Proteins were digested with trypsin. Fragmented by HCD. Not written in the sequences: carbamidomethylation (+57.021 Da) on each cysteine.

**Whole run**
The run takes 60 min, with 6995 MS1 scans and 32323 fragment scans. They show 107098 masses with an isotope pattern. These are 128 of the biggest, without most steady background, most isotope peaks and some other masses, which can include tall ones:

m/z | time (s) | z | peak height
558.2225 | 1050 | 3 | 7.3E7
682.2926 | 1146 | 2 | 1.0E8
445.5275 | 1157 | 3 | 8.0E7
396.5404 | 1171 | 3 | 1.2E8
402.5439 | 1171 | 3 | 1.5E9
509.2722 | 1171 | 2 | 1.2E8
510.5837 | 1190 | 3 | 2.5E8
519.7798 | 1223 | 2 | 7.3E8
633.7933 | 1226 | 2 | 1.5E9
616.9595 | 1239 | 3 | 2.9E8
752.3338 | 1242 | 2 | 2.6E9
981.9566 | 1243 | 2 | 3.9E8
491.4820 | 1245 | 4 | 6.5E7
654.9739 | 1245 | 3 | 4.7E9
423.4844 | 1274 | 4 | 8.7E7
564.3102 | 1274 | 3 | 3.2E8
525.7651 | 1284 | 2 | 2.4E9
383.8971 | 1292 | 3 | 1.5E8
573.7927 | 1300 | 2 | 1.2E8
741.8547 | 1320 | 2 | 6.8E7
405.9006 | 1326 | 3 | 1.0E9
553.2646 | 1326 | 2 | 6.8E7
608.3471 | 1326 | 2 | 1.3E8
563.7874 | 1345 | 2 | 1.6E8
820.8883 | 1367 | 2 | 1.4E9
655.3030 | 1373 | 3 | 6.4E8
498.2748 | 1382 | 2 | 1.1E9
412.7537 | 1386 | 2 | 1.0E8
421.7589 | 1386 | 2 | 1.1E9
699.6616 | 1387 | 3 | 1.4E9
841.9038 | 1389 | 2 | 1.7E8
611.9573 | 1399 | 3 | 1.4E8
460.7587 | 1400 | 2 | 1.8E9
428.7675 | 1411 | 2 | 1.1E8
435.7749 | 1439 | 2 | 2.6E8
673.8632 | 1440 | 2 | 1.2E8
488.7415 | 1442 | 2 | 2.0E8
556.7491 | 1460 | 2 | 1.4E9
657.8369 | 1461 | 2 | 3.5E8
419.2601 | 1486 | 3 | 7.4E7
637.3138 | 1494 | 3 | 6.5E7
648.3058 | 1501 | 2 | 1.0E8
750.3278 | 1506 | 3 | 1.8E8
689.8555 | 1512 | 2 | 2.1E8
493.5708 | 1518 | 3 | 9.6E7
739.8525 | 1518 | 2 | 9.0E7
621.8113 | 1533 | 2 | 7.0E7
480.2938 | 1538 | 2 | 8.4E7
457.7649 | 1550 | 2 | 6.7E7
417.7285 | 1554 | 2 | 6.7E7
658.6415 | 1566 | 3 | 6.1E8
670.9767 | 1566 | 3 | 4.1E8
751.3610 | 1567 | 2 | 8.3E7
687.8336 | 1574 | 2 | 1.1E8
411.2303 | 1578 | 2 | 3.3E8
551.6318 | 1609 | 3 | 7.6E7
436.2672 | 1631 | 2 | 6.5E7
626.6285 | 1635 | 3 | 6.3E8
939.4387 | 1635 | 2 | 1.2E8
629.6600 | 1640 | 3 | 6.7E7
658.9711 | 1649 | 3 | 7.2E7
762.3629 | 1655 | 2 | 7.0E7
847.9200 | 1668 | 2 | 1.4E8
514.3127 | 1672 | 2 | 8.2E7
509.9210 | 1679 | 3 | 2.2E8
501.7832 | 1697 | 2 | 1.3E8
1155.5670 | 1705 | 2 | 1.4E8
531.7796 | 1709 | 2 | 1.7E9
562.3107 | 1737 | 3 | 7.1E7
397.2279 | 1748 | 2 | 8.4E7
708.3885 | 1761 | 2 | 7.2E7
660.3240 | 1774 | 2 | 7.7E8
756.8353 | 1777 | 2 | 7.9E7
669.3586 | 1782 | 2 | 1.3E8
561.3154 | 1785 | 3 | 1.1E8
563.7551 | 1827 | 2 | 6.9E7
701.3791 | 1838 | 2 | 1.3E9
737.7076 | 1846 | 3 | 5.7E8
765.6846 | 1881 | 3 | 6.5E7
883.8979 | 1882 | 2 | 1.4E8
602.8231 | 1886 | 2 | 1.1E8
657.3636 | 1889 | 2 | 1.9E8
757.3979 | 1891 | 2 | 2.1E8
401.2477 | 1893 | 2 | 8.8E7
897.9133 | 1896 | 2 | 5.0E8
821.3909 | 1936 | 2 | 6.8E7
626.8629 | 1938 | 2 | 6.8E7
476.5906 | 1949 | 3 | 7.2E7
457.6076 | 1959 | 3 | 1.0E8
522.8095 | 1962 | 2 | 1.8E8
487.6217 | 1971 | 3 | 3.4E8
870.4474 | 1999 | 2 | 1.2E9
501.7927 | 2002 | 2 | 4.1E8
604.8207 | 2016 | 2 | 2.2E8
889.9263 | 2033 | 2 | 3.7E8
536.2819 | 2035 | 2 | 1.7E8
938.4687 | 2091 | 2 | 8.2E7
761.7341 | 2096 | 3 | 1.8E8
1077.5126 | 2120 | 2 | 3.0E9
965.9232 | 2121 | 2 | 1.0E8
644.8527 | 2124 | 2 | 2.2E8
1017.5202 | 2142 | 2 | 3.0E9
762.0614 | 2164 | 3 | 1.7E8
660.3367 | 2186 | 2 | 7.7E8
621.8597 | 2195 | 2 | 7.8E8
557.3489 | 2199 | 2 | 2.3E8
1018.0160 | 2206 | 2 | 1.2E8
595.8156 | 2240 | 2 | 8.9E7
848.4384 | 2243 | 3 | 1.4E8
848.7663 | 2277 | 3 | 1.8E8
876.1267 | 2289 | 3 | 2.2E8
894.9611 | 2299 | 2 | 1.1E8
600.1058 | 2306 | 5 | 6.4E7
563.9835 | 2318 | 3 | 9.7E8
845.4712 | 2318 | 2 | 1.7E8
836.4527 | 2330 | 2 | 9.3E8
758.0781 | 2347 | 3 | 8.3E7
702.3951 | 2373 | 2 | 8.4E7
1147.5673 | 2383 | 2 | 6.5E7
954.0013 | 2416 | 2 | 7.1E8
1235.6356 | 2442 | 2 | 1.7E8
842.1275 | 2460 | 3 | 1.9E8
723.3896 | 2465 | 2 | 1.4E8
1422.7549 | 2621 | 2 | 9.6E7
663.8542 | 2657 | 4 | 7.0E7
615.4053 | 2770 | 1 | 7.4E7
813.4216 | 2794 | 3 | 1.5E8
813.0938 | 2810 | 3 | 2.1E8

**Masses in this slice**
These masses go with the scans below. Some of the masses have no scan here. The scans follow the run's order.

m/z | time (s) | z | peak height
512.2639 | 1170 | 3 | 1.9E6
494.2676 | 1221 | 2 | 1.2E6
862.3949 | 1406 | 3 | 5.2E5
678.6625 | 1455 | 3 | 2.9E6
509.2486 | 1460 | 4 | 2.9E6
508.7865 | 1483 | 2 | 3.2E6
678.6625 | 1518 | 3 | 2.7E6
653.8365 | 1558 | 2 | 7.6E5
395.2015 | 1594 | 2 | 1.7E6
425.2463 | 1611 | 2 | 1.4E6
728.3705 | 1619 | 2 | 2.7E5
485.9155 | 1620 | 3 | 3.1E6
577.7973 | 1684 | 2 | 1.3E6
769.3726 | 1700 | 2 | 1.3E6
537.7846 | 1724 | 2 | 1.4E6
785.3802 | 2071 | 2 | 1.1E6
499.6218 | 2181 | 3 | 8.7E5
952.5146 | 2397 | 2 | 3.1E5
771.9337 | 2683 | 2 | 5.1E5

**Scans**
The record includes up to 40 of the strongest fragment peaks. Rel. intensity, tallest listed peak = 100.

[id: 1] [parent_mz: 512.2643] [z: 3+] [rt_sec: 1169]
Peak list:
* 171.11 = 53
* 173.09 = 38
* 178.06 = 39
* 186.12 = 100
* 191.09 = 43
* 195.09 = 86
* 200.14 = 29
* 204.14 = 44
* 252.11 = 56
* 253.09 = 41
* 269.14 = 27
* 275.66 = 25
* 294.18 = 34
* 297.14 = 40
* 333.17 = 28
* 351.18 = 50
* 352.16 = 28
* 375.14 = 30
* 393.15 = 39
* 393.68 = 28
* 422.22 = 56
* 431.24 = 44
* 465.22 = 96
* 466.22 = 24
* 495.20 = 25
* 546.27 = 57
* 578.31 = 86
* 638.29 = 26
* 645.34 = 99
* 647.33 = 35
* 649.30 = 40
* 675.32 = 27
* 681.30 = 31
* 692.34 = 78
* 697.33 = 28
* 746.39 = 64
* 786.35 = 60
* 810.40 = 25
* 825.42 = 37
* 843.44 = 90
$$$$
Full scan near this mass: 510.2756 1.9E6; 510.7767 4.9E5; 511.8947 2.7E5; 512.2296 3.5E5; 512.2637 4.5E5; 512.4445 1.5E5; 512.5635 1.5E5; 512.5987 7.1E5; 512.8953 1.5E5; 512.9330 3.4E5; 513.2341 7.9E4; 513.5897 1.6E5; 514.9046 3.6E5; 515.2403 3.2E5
Annotation: 294.18 [y2 +FK], 431.24 [y3 +H], 546.27 [y4 +D], 645.34 [y5 +V], 746.39 [y6 +T], 843.44 [y7 +P], 422.22 [y7++], 351.18 [b3 +NVH], 465.22 [b4 +N], 578.31 [b5 +I], 692.34 [b6 +N], 825.42 [y7-H2O], 333.17 [b3-H2O], 675.32 [b6-NH3], 186.12 [a2], 252.11 [int(HN)], 253.09 [int(DH)], 352.16 [int(VDH)], 697.33 [int(PTVDHF)]
Top hit: NVHNINPTVDHFK
Reliability: 99%

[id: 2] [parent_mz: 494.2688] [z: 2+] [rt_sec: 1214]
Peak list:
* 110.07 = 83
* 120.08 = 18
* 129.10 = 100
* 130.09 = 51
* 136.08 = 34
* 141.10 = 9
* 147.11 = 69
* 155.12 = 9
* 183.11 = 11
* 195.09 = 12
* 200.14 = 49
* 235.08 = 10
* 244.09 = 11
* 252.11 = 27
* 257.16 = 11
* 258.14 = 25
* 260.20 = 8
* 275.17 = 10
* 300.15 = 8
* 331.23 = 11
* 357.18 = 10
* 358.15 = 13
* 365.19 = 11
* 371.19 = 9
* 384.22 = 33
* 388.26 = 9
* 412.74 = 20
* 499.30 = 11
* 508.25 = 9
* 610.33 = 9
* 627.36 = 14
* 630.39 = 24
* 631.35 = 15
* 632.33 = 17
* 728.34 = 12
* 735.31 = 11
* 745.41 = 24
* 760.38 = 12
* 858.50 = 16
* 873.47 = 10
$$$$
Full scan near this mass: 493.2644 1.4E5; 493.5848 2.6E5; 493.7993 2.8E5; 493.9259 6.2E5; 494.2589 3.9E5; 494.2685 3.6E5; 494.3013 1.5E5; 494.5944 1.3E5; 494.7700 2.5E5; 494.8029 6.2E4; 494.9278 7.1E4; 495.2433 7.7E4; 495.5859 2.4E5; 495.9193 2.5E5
Annotation: 147.11 [y1 +K], 260.20 [y2 +L], 331.23 [y3 +A], 630.39 [y6 +ALD], 384.22 [y7++ +H], 412.74 [y8++ +G], 358.15 [b3 +YGH], 728.34 [b7], 129.10 [y1-H2O], 130.09 [y1-NH3], 195.09 [int(GH)], 300.15 [int(ALD)], 371.19 [int(ALDA)], 110.07 [immonium H], 136.08 [immonium Y]
Top hit: YGHALDALK
Reliability: 99%
Probable co-eluting peptide: NINHQLENELQK (3+, m/z 493.93): 275.17 [y2], 388.26 [y3], 631.35 [y5], 760.38 [y6], 873.47 [y7]

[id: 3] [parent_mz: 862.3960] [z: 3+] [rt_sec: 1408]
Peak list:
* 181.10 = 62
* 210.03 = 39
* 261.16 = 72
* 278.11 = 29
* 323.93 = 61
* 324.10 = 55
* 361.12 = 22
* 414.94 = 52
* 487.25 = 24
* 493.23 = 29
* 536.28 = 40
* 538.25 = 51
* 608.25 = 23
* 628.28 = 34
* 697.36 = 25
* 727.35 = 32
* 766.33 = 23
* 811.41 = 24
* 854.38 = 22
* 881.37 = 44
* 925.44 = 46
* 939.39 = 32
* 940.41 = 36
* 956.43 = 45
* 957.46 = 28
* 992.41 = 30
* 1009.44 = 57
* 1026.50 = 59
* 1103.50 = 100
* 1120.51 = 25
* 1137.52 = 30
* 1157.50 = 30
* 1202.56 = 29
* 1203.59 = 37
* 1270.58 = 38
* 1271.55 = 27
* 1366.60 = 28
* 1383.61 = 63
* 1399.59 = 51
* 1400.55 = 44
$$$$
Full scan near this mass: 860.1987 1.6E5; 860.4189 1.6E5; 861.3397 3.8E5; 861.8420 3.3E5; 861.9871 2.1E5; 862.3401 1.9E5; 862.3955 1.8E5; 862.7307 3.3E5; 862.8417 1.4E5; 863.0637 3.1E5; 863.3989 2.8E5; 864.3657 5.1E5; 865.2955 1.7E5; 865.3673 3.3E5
Annotation: 261.16 [y2 +NK], 697.36 [y6], 925.44 [y8 +NN], 1026.50 [y9 +T], 1383.61 [y12 +NDQ], 278.11 [b2 +YN], 628.28 [b5 +VNH], 727.35 [b6 +V], 956.43 [b8 +DN], 1103.50 [b9 +F], 1202.56 [b10 +V], 1009.44 [y9-NH3], 1137.52 [y10-NH3], 1366.60 [y12-NH3], 939.39 [b8-NH3]
Top hit: YNVNHVDNFVNDQTNNSSYVNK
Reliability: 90%

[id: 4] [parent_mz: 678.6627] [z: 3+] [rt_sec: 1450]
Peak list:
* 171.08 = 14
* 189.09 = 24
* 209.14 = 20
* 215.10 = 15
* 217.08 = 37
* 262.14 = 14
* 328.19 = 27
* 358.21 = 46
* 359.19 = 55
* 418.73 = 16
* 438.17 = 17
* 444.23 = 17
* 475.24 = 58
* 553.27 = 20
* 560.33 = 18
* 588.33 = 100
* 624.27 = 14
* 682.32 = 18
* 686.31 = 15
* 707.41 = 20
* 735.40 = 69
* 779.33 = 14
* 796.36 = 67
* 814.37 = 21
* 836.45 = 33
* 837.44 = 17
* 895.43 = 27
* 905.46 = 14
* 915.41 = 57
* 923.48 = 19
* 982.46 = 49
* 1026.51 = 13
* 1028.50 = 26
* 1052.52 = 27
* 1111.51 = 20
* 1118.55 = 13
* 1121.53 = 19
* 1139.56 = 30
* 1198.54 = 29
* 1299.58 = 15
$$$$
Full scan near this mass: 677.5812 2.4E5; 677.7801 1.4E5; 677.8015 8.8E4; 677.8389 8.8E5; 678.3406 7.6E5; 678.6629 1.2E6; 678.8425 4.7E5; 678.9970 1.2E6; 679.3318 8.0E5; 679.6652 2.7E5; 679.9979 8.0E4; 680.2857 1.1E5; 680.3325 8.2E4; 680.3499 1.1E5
Annotation: 262.14 [y2 +DK], 359.19 [y3 +P], 553.27 [y5 +GH], 682.32 [y6 +E], 796.36 [y7 +N], 895.43 [y8 +V], 982.46 [y9 +S], 1111.51 [y10 +E], 1198.54 [y11 +S], 1299.58 [y12 +T], 475.24 [b4], 588.33 [b5 +L], 735.40 [b6 +F], 836.45 [b7 +T], 418.73 [b7++], 923.48 [b8 +S], 1052.52 [b9 +E], 1139.56 [b10 +S], 779.33 [y7-NH3], 905.46 [b8-H2O], 560.33 [a5], 707.41 [a6], 171.08 [int(TS-H2O)], 189.09 [int(TS)], 217.08 [int(SE)], 438.17 [int(NEGH)]
Top hit: RGNFLFTSESVNEGHPDK
Reliability: 99%
Probable co-eluting peptide: VDILTQEMHNR (2+, m/z 678.34): 215.10 [b2], 328.19 [b3], 686.31 [y5], 814.37 [y6], 915.41 [y7], 1028.50 [y8]

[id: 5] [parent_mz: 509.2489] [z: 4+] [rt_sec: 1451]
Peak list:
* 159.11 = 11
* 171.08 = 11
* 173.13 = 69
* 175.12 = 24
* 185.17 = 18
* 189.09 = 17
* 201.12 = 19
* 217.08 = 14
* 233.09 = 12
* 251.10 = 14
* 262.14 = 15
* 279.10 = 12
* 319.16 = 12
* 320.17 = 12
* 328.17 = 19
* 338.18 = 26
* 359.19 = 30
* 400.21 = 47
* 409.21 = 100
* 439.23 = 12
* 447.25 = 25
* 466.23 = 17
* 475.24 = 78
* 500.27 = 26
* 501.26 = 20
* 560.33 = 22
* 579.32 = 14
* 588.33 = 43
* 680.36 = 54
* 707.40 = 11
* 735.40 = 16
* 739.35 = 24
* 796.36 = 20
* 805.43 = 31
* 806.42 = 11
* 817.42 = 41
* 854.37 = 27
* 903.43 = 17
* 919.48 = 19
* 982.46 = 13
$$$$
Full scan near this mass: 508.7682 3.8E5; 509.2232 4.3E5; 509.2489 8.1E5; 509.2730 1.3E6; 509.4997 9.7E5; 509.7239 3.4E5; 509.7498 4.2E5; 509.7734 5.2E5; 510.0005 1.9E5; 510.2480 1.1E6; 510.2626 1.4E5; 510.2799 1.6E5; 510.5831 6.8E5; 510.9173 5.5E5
The same neutral mass as scan 4, at another charge and at about the same time. Recurring here: scan 4's b4, b5, b6, y2, y3, y7 and y9.
Annotation: 262.14 [y2 +DK], 359.19 [y3 +P], 796.36 [y7], 982.46 [y9 +SV], 328.17 [b3 +RGN], 475.24 [b4 +F], 588.33 [b5 +L], 735.40 [b6 +F], 447.25 [a4], 560.33 [a5], 707.40 [a6]
Top hit: RGNFLFTSESVNEGHPDK
Reliability: 90%
Probable co-eluting peptide: SLHTLFGDK (2+, m/z 509.27): 201.12 [b2], 319.16 [y3], 338.18 [b3], 439.23 [b4], 466.23 [y4], 579.32 [y5], 680.36 [y6], 817.42 [y7]

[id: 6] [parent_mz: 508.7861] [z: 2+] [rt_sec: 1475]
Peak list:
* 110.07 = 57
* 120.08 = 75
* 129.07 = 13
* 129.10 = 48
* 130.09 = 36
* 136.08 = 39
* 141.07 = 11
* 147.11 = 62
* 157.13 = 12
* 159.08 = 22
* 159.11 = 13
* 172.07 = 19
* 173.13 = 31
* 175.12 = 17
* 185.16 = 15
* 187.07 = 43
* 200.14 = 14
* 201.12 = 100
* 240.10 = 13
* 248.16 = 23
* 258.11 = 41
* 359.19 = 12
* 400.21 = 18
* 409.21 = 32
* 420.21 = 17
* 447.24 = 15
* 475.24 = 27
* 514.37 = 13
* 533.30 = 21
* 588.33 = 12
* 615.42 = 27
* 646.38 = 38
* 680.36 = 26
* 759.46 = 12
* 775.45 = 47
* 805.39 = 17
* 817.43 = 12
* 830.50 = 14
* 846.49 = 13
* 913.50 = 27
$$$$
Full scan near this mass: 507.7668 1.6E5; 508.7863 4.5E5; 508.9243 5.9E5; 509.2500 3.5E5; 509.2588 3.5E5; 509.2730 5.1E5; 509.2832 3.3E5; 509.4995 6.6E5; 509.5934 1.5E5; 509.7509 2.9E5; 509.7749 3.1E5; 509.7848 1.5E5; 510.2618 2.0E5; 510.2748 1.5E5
Annotation: 147.11 [y1 +K], 248.16 [y2 +T], 420.21 [y4 +GD], 533.30 [y5 +L], 646.38 [y6 +I], 759.46 [y7 +I], 830.50 [y8 +A], 187.07 [b2 +GE], 258.11 [b3 +A], 129.10 [y1-H2O], 130.09 [y1-NH3], 240.10 [b3-H2O], 159.08 [a2]
Top hit: GEAIILGDTK
Reliability: 99%
Probable co-eluting peptide: NGACTIILR (2+, m/z 509.28): 172.07 [b2], 175.12 [y1], 514.37 [y4], 615.42 [y5], 775.45 [y6], 846.49 [y7]

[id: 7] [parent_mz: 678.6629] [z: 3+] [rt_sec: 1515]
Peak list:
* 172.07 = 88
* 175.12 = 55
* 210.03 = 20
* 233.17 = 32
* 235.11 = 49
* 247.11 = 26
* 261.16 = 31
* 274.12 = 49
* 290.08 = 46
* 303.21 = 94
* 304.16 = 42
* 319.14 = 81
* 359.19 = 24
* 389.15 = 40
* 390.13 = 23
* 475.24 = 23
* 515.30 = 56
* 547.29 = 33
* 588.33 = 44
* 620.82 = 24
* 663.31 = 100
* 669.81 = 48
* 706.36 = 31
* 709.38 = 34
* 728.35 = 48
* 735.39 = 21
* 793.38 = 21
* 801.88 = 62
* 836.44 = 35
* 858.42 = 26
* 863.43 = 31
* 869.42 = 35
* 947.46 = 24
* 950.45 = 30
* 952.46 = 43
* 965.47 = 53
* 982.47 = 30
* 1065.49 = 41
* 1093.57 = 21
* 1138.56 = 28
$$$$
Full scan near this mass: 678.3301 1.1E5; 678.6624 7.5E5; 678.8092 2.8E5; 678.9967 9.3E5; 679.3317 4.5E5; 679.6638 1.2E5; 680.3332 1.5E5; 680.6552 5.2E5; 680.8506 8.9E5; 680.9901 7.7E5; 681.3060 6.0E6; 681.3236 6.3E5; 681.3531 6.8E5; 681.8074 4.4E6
Annotation: -
Top hit: unidentified

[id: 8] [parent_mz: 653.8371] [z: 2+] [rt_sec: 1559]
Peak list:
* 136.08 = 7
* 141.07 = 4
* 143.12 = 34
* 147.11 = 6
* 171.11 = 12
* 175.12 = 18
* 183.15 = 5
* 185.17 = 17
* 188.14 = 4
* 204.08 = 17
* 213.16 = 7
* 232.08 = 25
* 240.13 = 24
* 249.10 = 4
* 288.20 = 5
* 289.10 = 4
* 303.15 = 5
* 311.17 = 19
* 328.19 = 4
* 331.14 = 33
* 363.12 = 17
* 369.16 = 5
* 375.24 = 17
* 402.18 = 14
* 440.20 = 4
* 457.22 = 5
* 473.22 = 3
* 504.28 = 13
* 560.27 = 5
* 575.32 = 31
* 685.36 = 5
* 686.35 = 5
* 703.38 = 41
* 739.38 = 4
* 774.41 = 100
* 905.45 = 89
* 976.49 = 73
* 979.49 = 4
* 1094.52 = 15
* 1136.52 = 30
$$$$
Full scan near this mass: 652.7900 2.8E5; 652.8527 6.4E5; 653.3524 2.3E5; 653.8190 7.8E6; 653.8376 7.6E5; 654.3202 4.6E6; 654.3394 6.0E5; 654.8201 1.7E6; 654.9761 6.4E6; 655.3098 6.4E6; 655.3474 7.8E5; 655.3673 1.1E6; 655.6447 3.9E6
Annotation: 147.11 [y1 +K], 979.49 [y8], 1094.52 [y9 +D], 213.16 [b2 +LV], 328.19 [b3 +D], 686.35 [y6-H2O], 185.17 [a2]
Top hit: LVDFQNSLNEK
Reliability: 90%
Probable co-eluting peptide: GLCAMAQAESLR (2+, m/z 653.82): 171.11 [b2], 175.12 [y1], 288.20 [y2], 331.14 [b3], 375.24 [y3], 402.18 [b4], 504.28 [y4], 575.32 [y5], 703.38 [y6], 774.41 [y7], 905.45 [y8], 976.49 [y9], 1136.52 [y10]

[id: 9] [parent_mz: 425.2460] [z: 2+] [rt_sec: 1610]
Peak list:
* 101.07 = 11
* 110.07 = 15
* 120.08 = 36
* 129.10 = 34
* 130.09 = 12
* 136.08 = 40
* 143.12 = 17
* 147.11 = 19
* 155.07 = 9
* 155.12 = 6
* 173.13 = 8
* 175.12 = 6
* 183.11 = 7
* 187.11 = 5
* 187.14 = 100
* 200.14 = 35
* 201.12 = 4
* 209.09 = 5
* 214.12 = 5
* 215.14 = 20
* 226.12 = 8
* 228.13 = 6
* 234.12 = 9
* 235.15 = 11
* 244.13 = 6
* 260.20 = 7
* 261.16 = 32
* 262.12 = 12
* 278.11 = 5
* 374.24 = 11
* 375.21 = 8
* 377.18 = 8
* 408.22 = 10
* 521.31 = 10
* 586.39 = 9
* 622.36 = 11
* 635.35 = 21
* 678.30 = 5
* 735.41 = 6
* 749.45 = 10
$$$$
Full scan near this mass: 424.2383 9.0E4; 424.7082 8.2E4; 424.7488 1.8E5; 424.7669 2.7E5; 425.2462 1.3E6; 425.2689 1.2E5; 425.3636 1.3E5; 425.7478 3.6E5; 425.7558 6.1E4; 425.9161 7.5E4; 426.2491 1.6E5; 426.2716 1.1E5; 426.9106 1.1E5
Annotation: 147.11 [y1 +K], 261.16 [y2 +N], 374.24 [y3 +L], 521.31 [y4 +F], 635.35 [y5 +N], 215.14 [b2 +TL], 129.10 [y1-H2O], 130.09 [y1-NH3], 244.13 [y2-NH3], 187.14 [a2], 200.14 [int(LN-CO)], 228.13 [int(LN)], 234.12 [int(NF-CO)], 262.12 [int(NF)], 375.21 [int(LNF)], 120.08 [immonium F]
Top hit: TLNFLNK
Reliability: 70%
Could also be: NITLFNK (prob. 25%)

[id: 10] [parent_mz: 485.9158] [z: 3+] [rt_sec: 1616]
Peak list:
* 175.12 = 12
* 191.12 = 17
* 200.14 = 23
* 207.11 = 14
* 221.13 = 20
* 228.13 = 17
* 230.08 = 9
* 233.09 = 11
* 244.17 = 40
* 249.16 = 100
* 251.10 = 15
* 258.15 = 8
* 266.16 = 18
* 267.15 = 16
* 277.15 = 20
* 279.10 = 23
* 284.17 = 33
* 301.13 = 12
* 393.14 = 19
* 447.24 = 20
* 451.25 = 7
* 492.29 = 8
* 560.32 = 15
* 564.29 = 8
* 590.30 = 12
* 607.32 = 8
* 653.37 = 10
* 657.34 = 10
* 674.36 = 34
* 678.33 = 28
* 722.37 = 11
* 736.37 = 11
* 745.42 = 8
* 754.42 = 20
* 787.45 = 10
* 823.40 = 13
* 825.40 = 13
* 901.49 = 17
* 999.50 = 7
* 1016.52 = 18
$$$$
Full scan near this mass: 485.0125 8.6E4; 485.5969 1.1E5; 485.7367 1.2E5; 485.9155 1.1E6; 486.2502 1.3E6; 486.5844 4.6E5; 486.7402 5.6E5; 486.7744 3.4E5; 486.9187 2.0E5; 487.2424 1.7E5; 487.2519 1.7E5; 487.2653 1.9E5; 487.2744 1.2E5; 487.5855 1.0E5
Annotation: 284.17 [y2 +HK], 447.24 [y3 +Y], 560.32 [y4 +L], 674.36 [y5 +N], 787.45 [y6 +I], 901.49 [y7 +N], 451.25 [y7++], 1016.52 [y8 +D], 590.30 [y9++ +Y], 277.15 [b2 +YI], 266.16 [y2-H2O], 267.15 [y2-NH3], 657.34 [y5-NH3], 999.50 [y8-NH3], 249.16 [a2], 200.14 [int(NI-CO)], 228.13 [int(NI)], 230.08 [int(DN)], 251.10 [int(YD-CO)], 279.10 [int(YD)], 301.13 [int(YH)], 393.14 [int(YDN)]
Top hit: YIYDNINLYHK
Reliability: 99%

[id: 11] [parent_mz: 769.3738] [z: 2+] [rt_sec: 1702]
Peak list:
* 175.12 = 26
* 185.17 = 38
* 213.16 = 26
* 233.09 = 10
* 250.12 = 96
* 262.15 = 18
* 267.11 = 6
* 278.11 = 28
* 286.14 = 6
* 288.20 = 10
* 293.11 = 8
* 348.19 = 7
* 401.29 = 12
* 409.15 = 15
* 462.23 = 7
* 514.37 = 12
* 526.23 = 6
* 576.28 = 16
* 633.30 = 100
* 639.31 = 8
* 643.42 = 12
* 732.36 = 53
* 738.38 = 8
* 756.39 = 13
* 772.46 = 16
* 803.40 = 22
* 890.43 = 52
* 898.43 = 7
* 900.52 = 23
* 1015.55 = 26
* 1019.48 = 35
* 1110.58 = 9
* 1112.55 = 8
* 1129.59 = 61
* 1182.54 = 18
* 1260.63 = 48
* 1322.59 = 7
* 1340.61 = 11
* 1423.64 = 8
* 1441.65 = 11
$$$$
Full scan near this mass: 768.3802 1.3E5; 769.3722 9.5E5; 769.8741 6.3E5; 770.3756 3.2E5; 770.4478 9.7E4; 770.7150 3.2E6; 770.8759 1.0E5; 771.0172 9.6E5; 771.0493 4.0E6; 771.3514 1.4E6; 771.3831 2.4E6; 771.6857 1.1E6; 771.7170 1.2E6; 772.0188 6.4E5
Annotation: 175.12 [y1 +R], 288.20 [y2 +I], 401.29 [y3 +I], 514.37 [y4 +I], 643.42 [y5 +E], 772.46 [y6 +E], 900.52 [y7 +Q], 1015.55 [y8 +D], 1129.59 [y9 +N], 1260.63 [y10 +M], 278.11 [b2 +NY], 409.15 [b3 +M], 1112.55 [y9-NH3], 250.12 [a2]
Top hit: NYMNDQEEIIIR
Reliability: 99%

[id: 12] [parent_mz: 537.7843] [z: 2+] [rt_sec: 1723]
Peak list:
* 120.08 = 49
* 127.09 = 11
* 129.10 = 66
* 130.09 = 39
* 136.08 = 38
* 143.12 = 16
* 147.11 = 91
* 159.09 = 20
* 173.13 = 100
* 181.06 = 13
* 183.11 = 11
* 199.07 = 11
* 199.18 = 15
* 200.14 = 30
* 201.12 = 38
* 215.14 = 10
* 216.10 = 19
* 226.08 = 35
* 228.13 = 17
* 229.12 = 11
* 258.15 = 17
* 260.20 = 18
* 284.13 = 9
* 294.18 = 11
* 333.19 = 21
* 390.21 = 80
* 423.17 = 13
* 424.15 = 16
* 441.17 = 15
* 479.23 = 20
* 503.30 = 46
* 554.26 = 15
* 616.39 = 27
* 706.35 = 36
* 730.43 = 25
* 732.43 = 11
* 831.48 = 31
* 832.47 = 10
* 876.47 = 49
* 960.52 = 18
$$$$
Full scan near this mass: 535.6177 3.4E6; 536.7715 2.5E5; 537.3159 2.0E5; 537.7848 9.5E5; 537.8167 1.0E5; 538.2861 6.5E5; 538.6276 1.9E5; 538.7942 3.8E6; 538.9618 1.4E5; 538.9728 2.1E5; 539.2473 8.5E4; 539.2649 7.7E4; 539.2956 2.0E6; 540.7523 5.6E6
Annotation: 147.11 [y1 +K], 333.19 [y2 +W], 390.21 [y3 +G], 503.30 [y4 +L], 616.39 [y5 +L], 730.43 [y6 +N], 831.48 [y7 +T], 129.10 [y1-H2O], 130.09 [y1-NH3], 226.08 [b2-H2O], 441.17 [b4-H2O], 554.26 [b5-H2O], 216.10 [a2], 159.09 [immonium W]
Top hit: ENTNLLGWK
Reliability: 99%

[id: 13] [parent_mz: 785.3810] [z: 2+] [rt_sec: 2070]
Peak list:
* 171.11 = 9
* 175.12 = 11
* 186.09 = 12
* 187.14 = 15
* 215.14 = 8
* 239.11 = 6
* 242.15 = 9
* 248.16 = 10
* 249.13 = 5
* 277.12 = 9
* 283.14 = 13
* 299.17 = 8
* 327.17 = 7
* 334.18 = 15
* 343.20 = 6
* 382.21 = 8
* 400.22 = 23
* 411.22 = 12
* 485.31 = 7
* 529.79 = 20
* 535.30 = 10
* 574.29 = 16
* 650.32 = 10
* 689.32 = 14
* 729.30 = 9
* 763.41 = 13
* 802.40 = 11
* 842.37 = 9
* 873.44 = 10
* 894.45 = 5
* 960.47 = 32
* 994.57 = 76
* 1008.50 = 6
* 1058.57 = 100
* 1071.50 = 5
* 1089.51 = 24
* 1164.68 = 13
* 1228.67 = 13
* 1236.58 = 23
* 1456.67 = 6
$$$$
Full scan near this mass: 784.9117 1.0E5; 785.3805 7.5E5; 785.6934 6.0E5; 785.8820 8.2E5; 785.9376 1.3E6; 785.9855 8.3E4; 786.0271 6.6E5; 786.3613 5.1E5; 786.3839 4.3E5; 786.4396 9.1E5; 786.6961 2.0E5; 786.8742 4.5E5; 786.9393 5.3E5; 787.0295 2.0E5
Annotation: 248.16 [y2 +TK], 411.22 [y3 +Y], 574.29 [y4 +Y], 689.32 [y5 +D], 802.40 [y6 +I], 873.44 [y7 +A], 960.47 [y8 +S], 1089.51 [y9 +E], 1236.58 [y10 +F], 1456.67 [y12 +GY], 171.11 [b2 +LG], 334.18 [b3 +Y], 1071.50 [y9-H2O]
Top hit: LGYFESAIDYYTK
Reliability: 99%
Probable co-eluting peptide: THDNFNLYNNNNMLDNFVR (3+, m/z 785.69): 175.12 [y1], 239.11 [b2], 535.30 [y4], 650.32 [y5], 729.30 [b6], 763.41 [y6], 894.45 [y7], 1008.50 [y8]

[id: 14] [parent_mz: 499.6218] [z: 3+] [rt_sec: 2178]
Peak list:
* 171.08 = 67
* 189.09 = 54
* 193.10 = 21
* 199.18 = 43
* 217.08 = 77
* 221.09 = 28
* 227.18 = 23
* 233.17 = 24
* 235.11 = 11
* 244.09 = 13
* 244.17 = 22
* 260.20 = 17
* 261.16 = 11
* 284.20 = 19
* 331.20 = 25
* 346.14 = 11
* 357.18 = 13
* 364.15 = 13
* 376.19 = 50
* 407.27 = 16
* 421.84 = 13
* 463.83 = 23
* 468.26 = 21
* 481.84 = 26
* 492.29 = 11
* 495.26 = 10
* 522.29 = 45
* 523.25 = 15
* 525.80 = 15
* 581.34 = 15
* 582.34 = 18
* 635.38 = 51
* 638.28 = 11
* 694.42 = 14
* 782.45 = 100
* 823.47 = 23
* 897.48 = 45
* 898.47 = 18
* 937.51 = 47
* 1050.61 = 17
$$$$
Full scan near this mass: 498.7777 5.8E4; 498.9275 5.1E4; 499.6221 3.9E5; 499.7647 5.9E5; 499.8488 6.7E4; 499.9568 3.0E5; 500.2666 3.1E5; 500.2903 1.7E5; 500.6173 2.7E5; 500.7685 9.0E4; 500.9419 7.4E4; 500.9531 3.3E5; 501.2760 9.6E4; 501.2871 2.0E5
Annotation: 244.17 [y2 +PK], 331.20 [y3 +S], 468.26 [y4 +H], 581.34 [y5 +I], 694.42 [y6 +L], 823.47 [y7 +E], 937.51 [y8 +N], 525.80 [y9++ +I], 582.34 [y10++ +L], 221.09 [b2 +YG], 193.10 [a2], 284.20 [int(GLL)], 357.18 [int(INE)]
Top hit: YGLLINELIHSPK
Reliability: 99%
Probable co-eluting peptide: TDFIDFIK (2+, m/z 499.77): 217.08 [b2], 260.20 [y2], 364.15 [b3], 407.27 [y3], 522.29 [y4], 635.38 [y5], 782.45 [y6], 897.48 [y7]

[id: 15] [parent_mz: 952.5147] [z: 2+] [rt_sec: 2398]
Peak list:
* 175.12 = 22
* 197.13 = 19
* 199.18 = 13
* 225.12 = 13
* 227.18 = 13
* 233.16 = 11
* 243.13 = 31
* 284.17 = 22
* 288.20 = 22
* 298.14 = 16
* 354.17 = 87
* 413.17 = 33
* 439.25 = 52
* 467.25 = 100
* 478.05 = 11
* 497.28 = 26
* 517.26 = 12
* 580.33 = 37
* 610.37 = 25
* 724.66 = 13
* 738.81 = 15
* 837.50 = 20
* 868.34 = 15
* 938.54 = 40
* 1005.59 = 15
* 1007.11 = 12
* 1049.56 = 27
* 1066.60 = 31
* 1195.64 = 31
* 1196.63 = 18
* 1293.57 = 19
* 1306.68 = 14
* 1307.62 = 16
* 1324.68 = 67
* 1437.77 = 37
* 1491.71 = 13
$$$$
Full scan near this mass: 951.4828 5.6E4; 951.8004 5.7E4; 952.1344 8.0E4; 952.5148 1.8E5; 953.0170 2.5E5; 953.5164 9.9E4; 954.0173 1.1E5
Annotation: 284.17 [y2 +HK], 497.28 [y4 +NV], 610.37 [y5 +L], 837.50 [y7 +NI], 938.54 [y8 +T], 1066.60 [y9 +Q], 1195.64 [y10 +E], 1324.68 [y11 +E], 1437.77 [y12 +L], 225.12 [b2 +(pyro)-QI], 354.17 [b3 +E], 467.25 [b4 +I], 580.33 [b5 +L], 1049.56 [y9-NH3], 1306.68 [y11-H2O], 197.13 [a2], 439.25 [a4], 199.18 [int(IL-CO)], 227.18 [int(IL)], 243.13 [int(IE)]
Top hit: (pyro)-QIEILEEQTNILNVHK
Reliability: 99%

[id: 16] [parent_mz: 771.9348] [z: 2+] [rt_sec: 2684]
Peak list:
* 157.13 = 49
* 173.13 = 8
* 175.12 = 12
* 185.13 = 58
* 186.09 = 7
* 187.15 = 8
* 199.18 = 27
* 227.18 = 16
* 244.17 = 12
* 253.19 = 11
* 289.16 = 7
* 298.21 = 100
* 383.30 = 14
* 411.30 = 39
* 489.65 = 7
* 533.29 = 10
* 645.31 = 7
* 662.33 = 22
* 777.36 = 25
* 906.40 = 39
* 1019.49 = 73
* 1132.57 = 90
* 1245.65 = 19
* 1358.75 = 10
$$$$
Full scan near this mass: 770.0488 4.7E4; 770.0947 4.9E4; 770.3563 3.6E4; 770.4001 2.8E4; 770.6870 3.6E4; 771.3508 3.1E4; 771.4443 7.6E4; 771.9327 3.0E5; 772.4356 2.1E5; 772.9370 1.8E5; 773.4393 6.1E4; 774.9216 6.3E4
Annotation: 175.12 [y1 +R], 289.16 [y2 +N], 533.29 [y4 +LM], 662.33 [y5 +E], 777.36 [y6 +D], 906.40 [y7 +E], 1019.49 [y8 +I], 1132.57 [y9 +I], 1245.65 [y10 +I], 1358.75 [y11 +L], 185.13 [b2 +AI], 298.21 [b3 +L], 411.30 [b4 +I], 645.31 [y5-NH3], 157.13 [a2], 383.30 [a4], 199.18 [int(IL-CO)], 227.18 [int(IL)]
Top hit: AILIIIEDELMNR
Reliability: 99%

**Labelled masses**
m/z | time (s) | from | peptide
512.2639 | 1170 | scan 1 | NVHNINPTVDHFK
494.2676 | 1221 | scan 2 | YGHALDALK
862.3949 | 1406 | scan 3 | YNVNHVDNFVNDQTNNSSYVNK
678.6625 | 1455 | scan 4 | RGNFLFTSESVNEGHPDK
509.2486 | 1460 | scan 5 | RGNFLFTSESVNEGHPDK
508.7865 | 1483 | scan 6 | GEAIILGDTK
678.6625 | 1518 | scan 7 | unknown
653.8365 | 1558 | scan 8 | LVDFQNSLNEK
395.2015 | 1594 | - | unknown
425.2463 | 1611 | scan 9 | TLNFLNK (uncertain)
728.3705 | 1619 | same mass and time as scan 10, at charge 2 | YIYDNINLYHK
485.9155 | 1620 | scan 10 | YIYDNINLYHK
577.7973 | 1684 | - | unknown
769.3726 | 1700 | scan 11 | NYMNDQEEIIIR
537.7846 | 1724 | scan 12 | ENTNLLGWK
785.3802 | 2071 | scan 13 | LGYFESAIDYYTK
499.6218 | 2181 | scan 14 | YGLLINELIHSPK
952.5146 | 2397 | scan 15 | (pyro)-QIEILEEQTNILNVHK
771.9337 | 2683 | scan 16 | AILIIIEDELMNR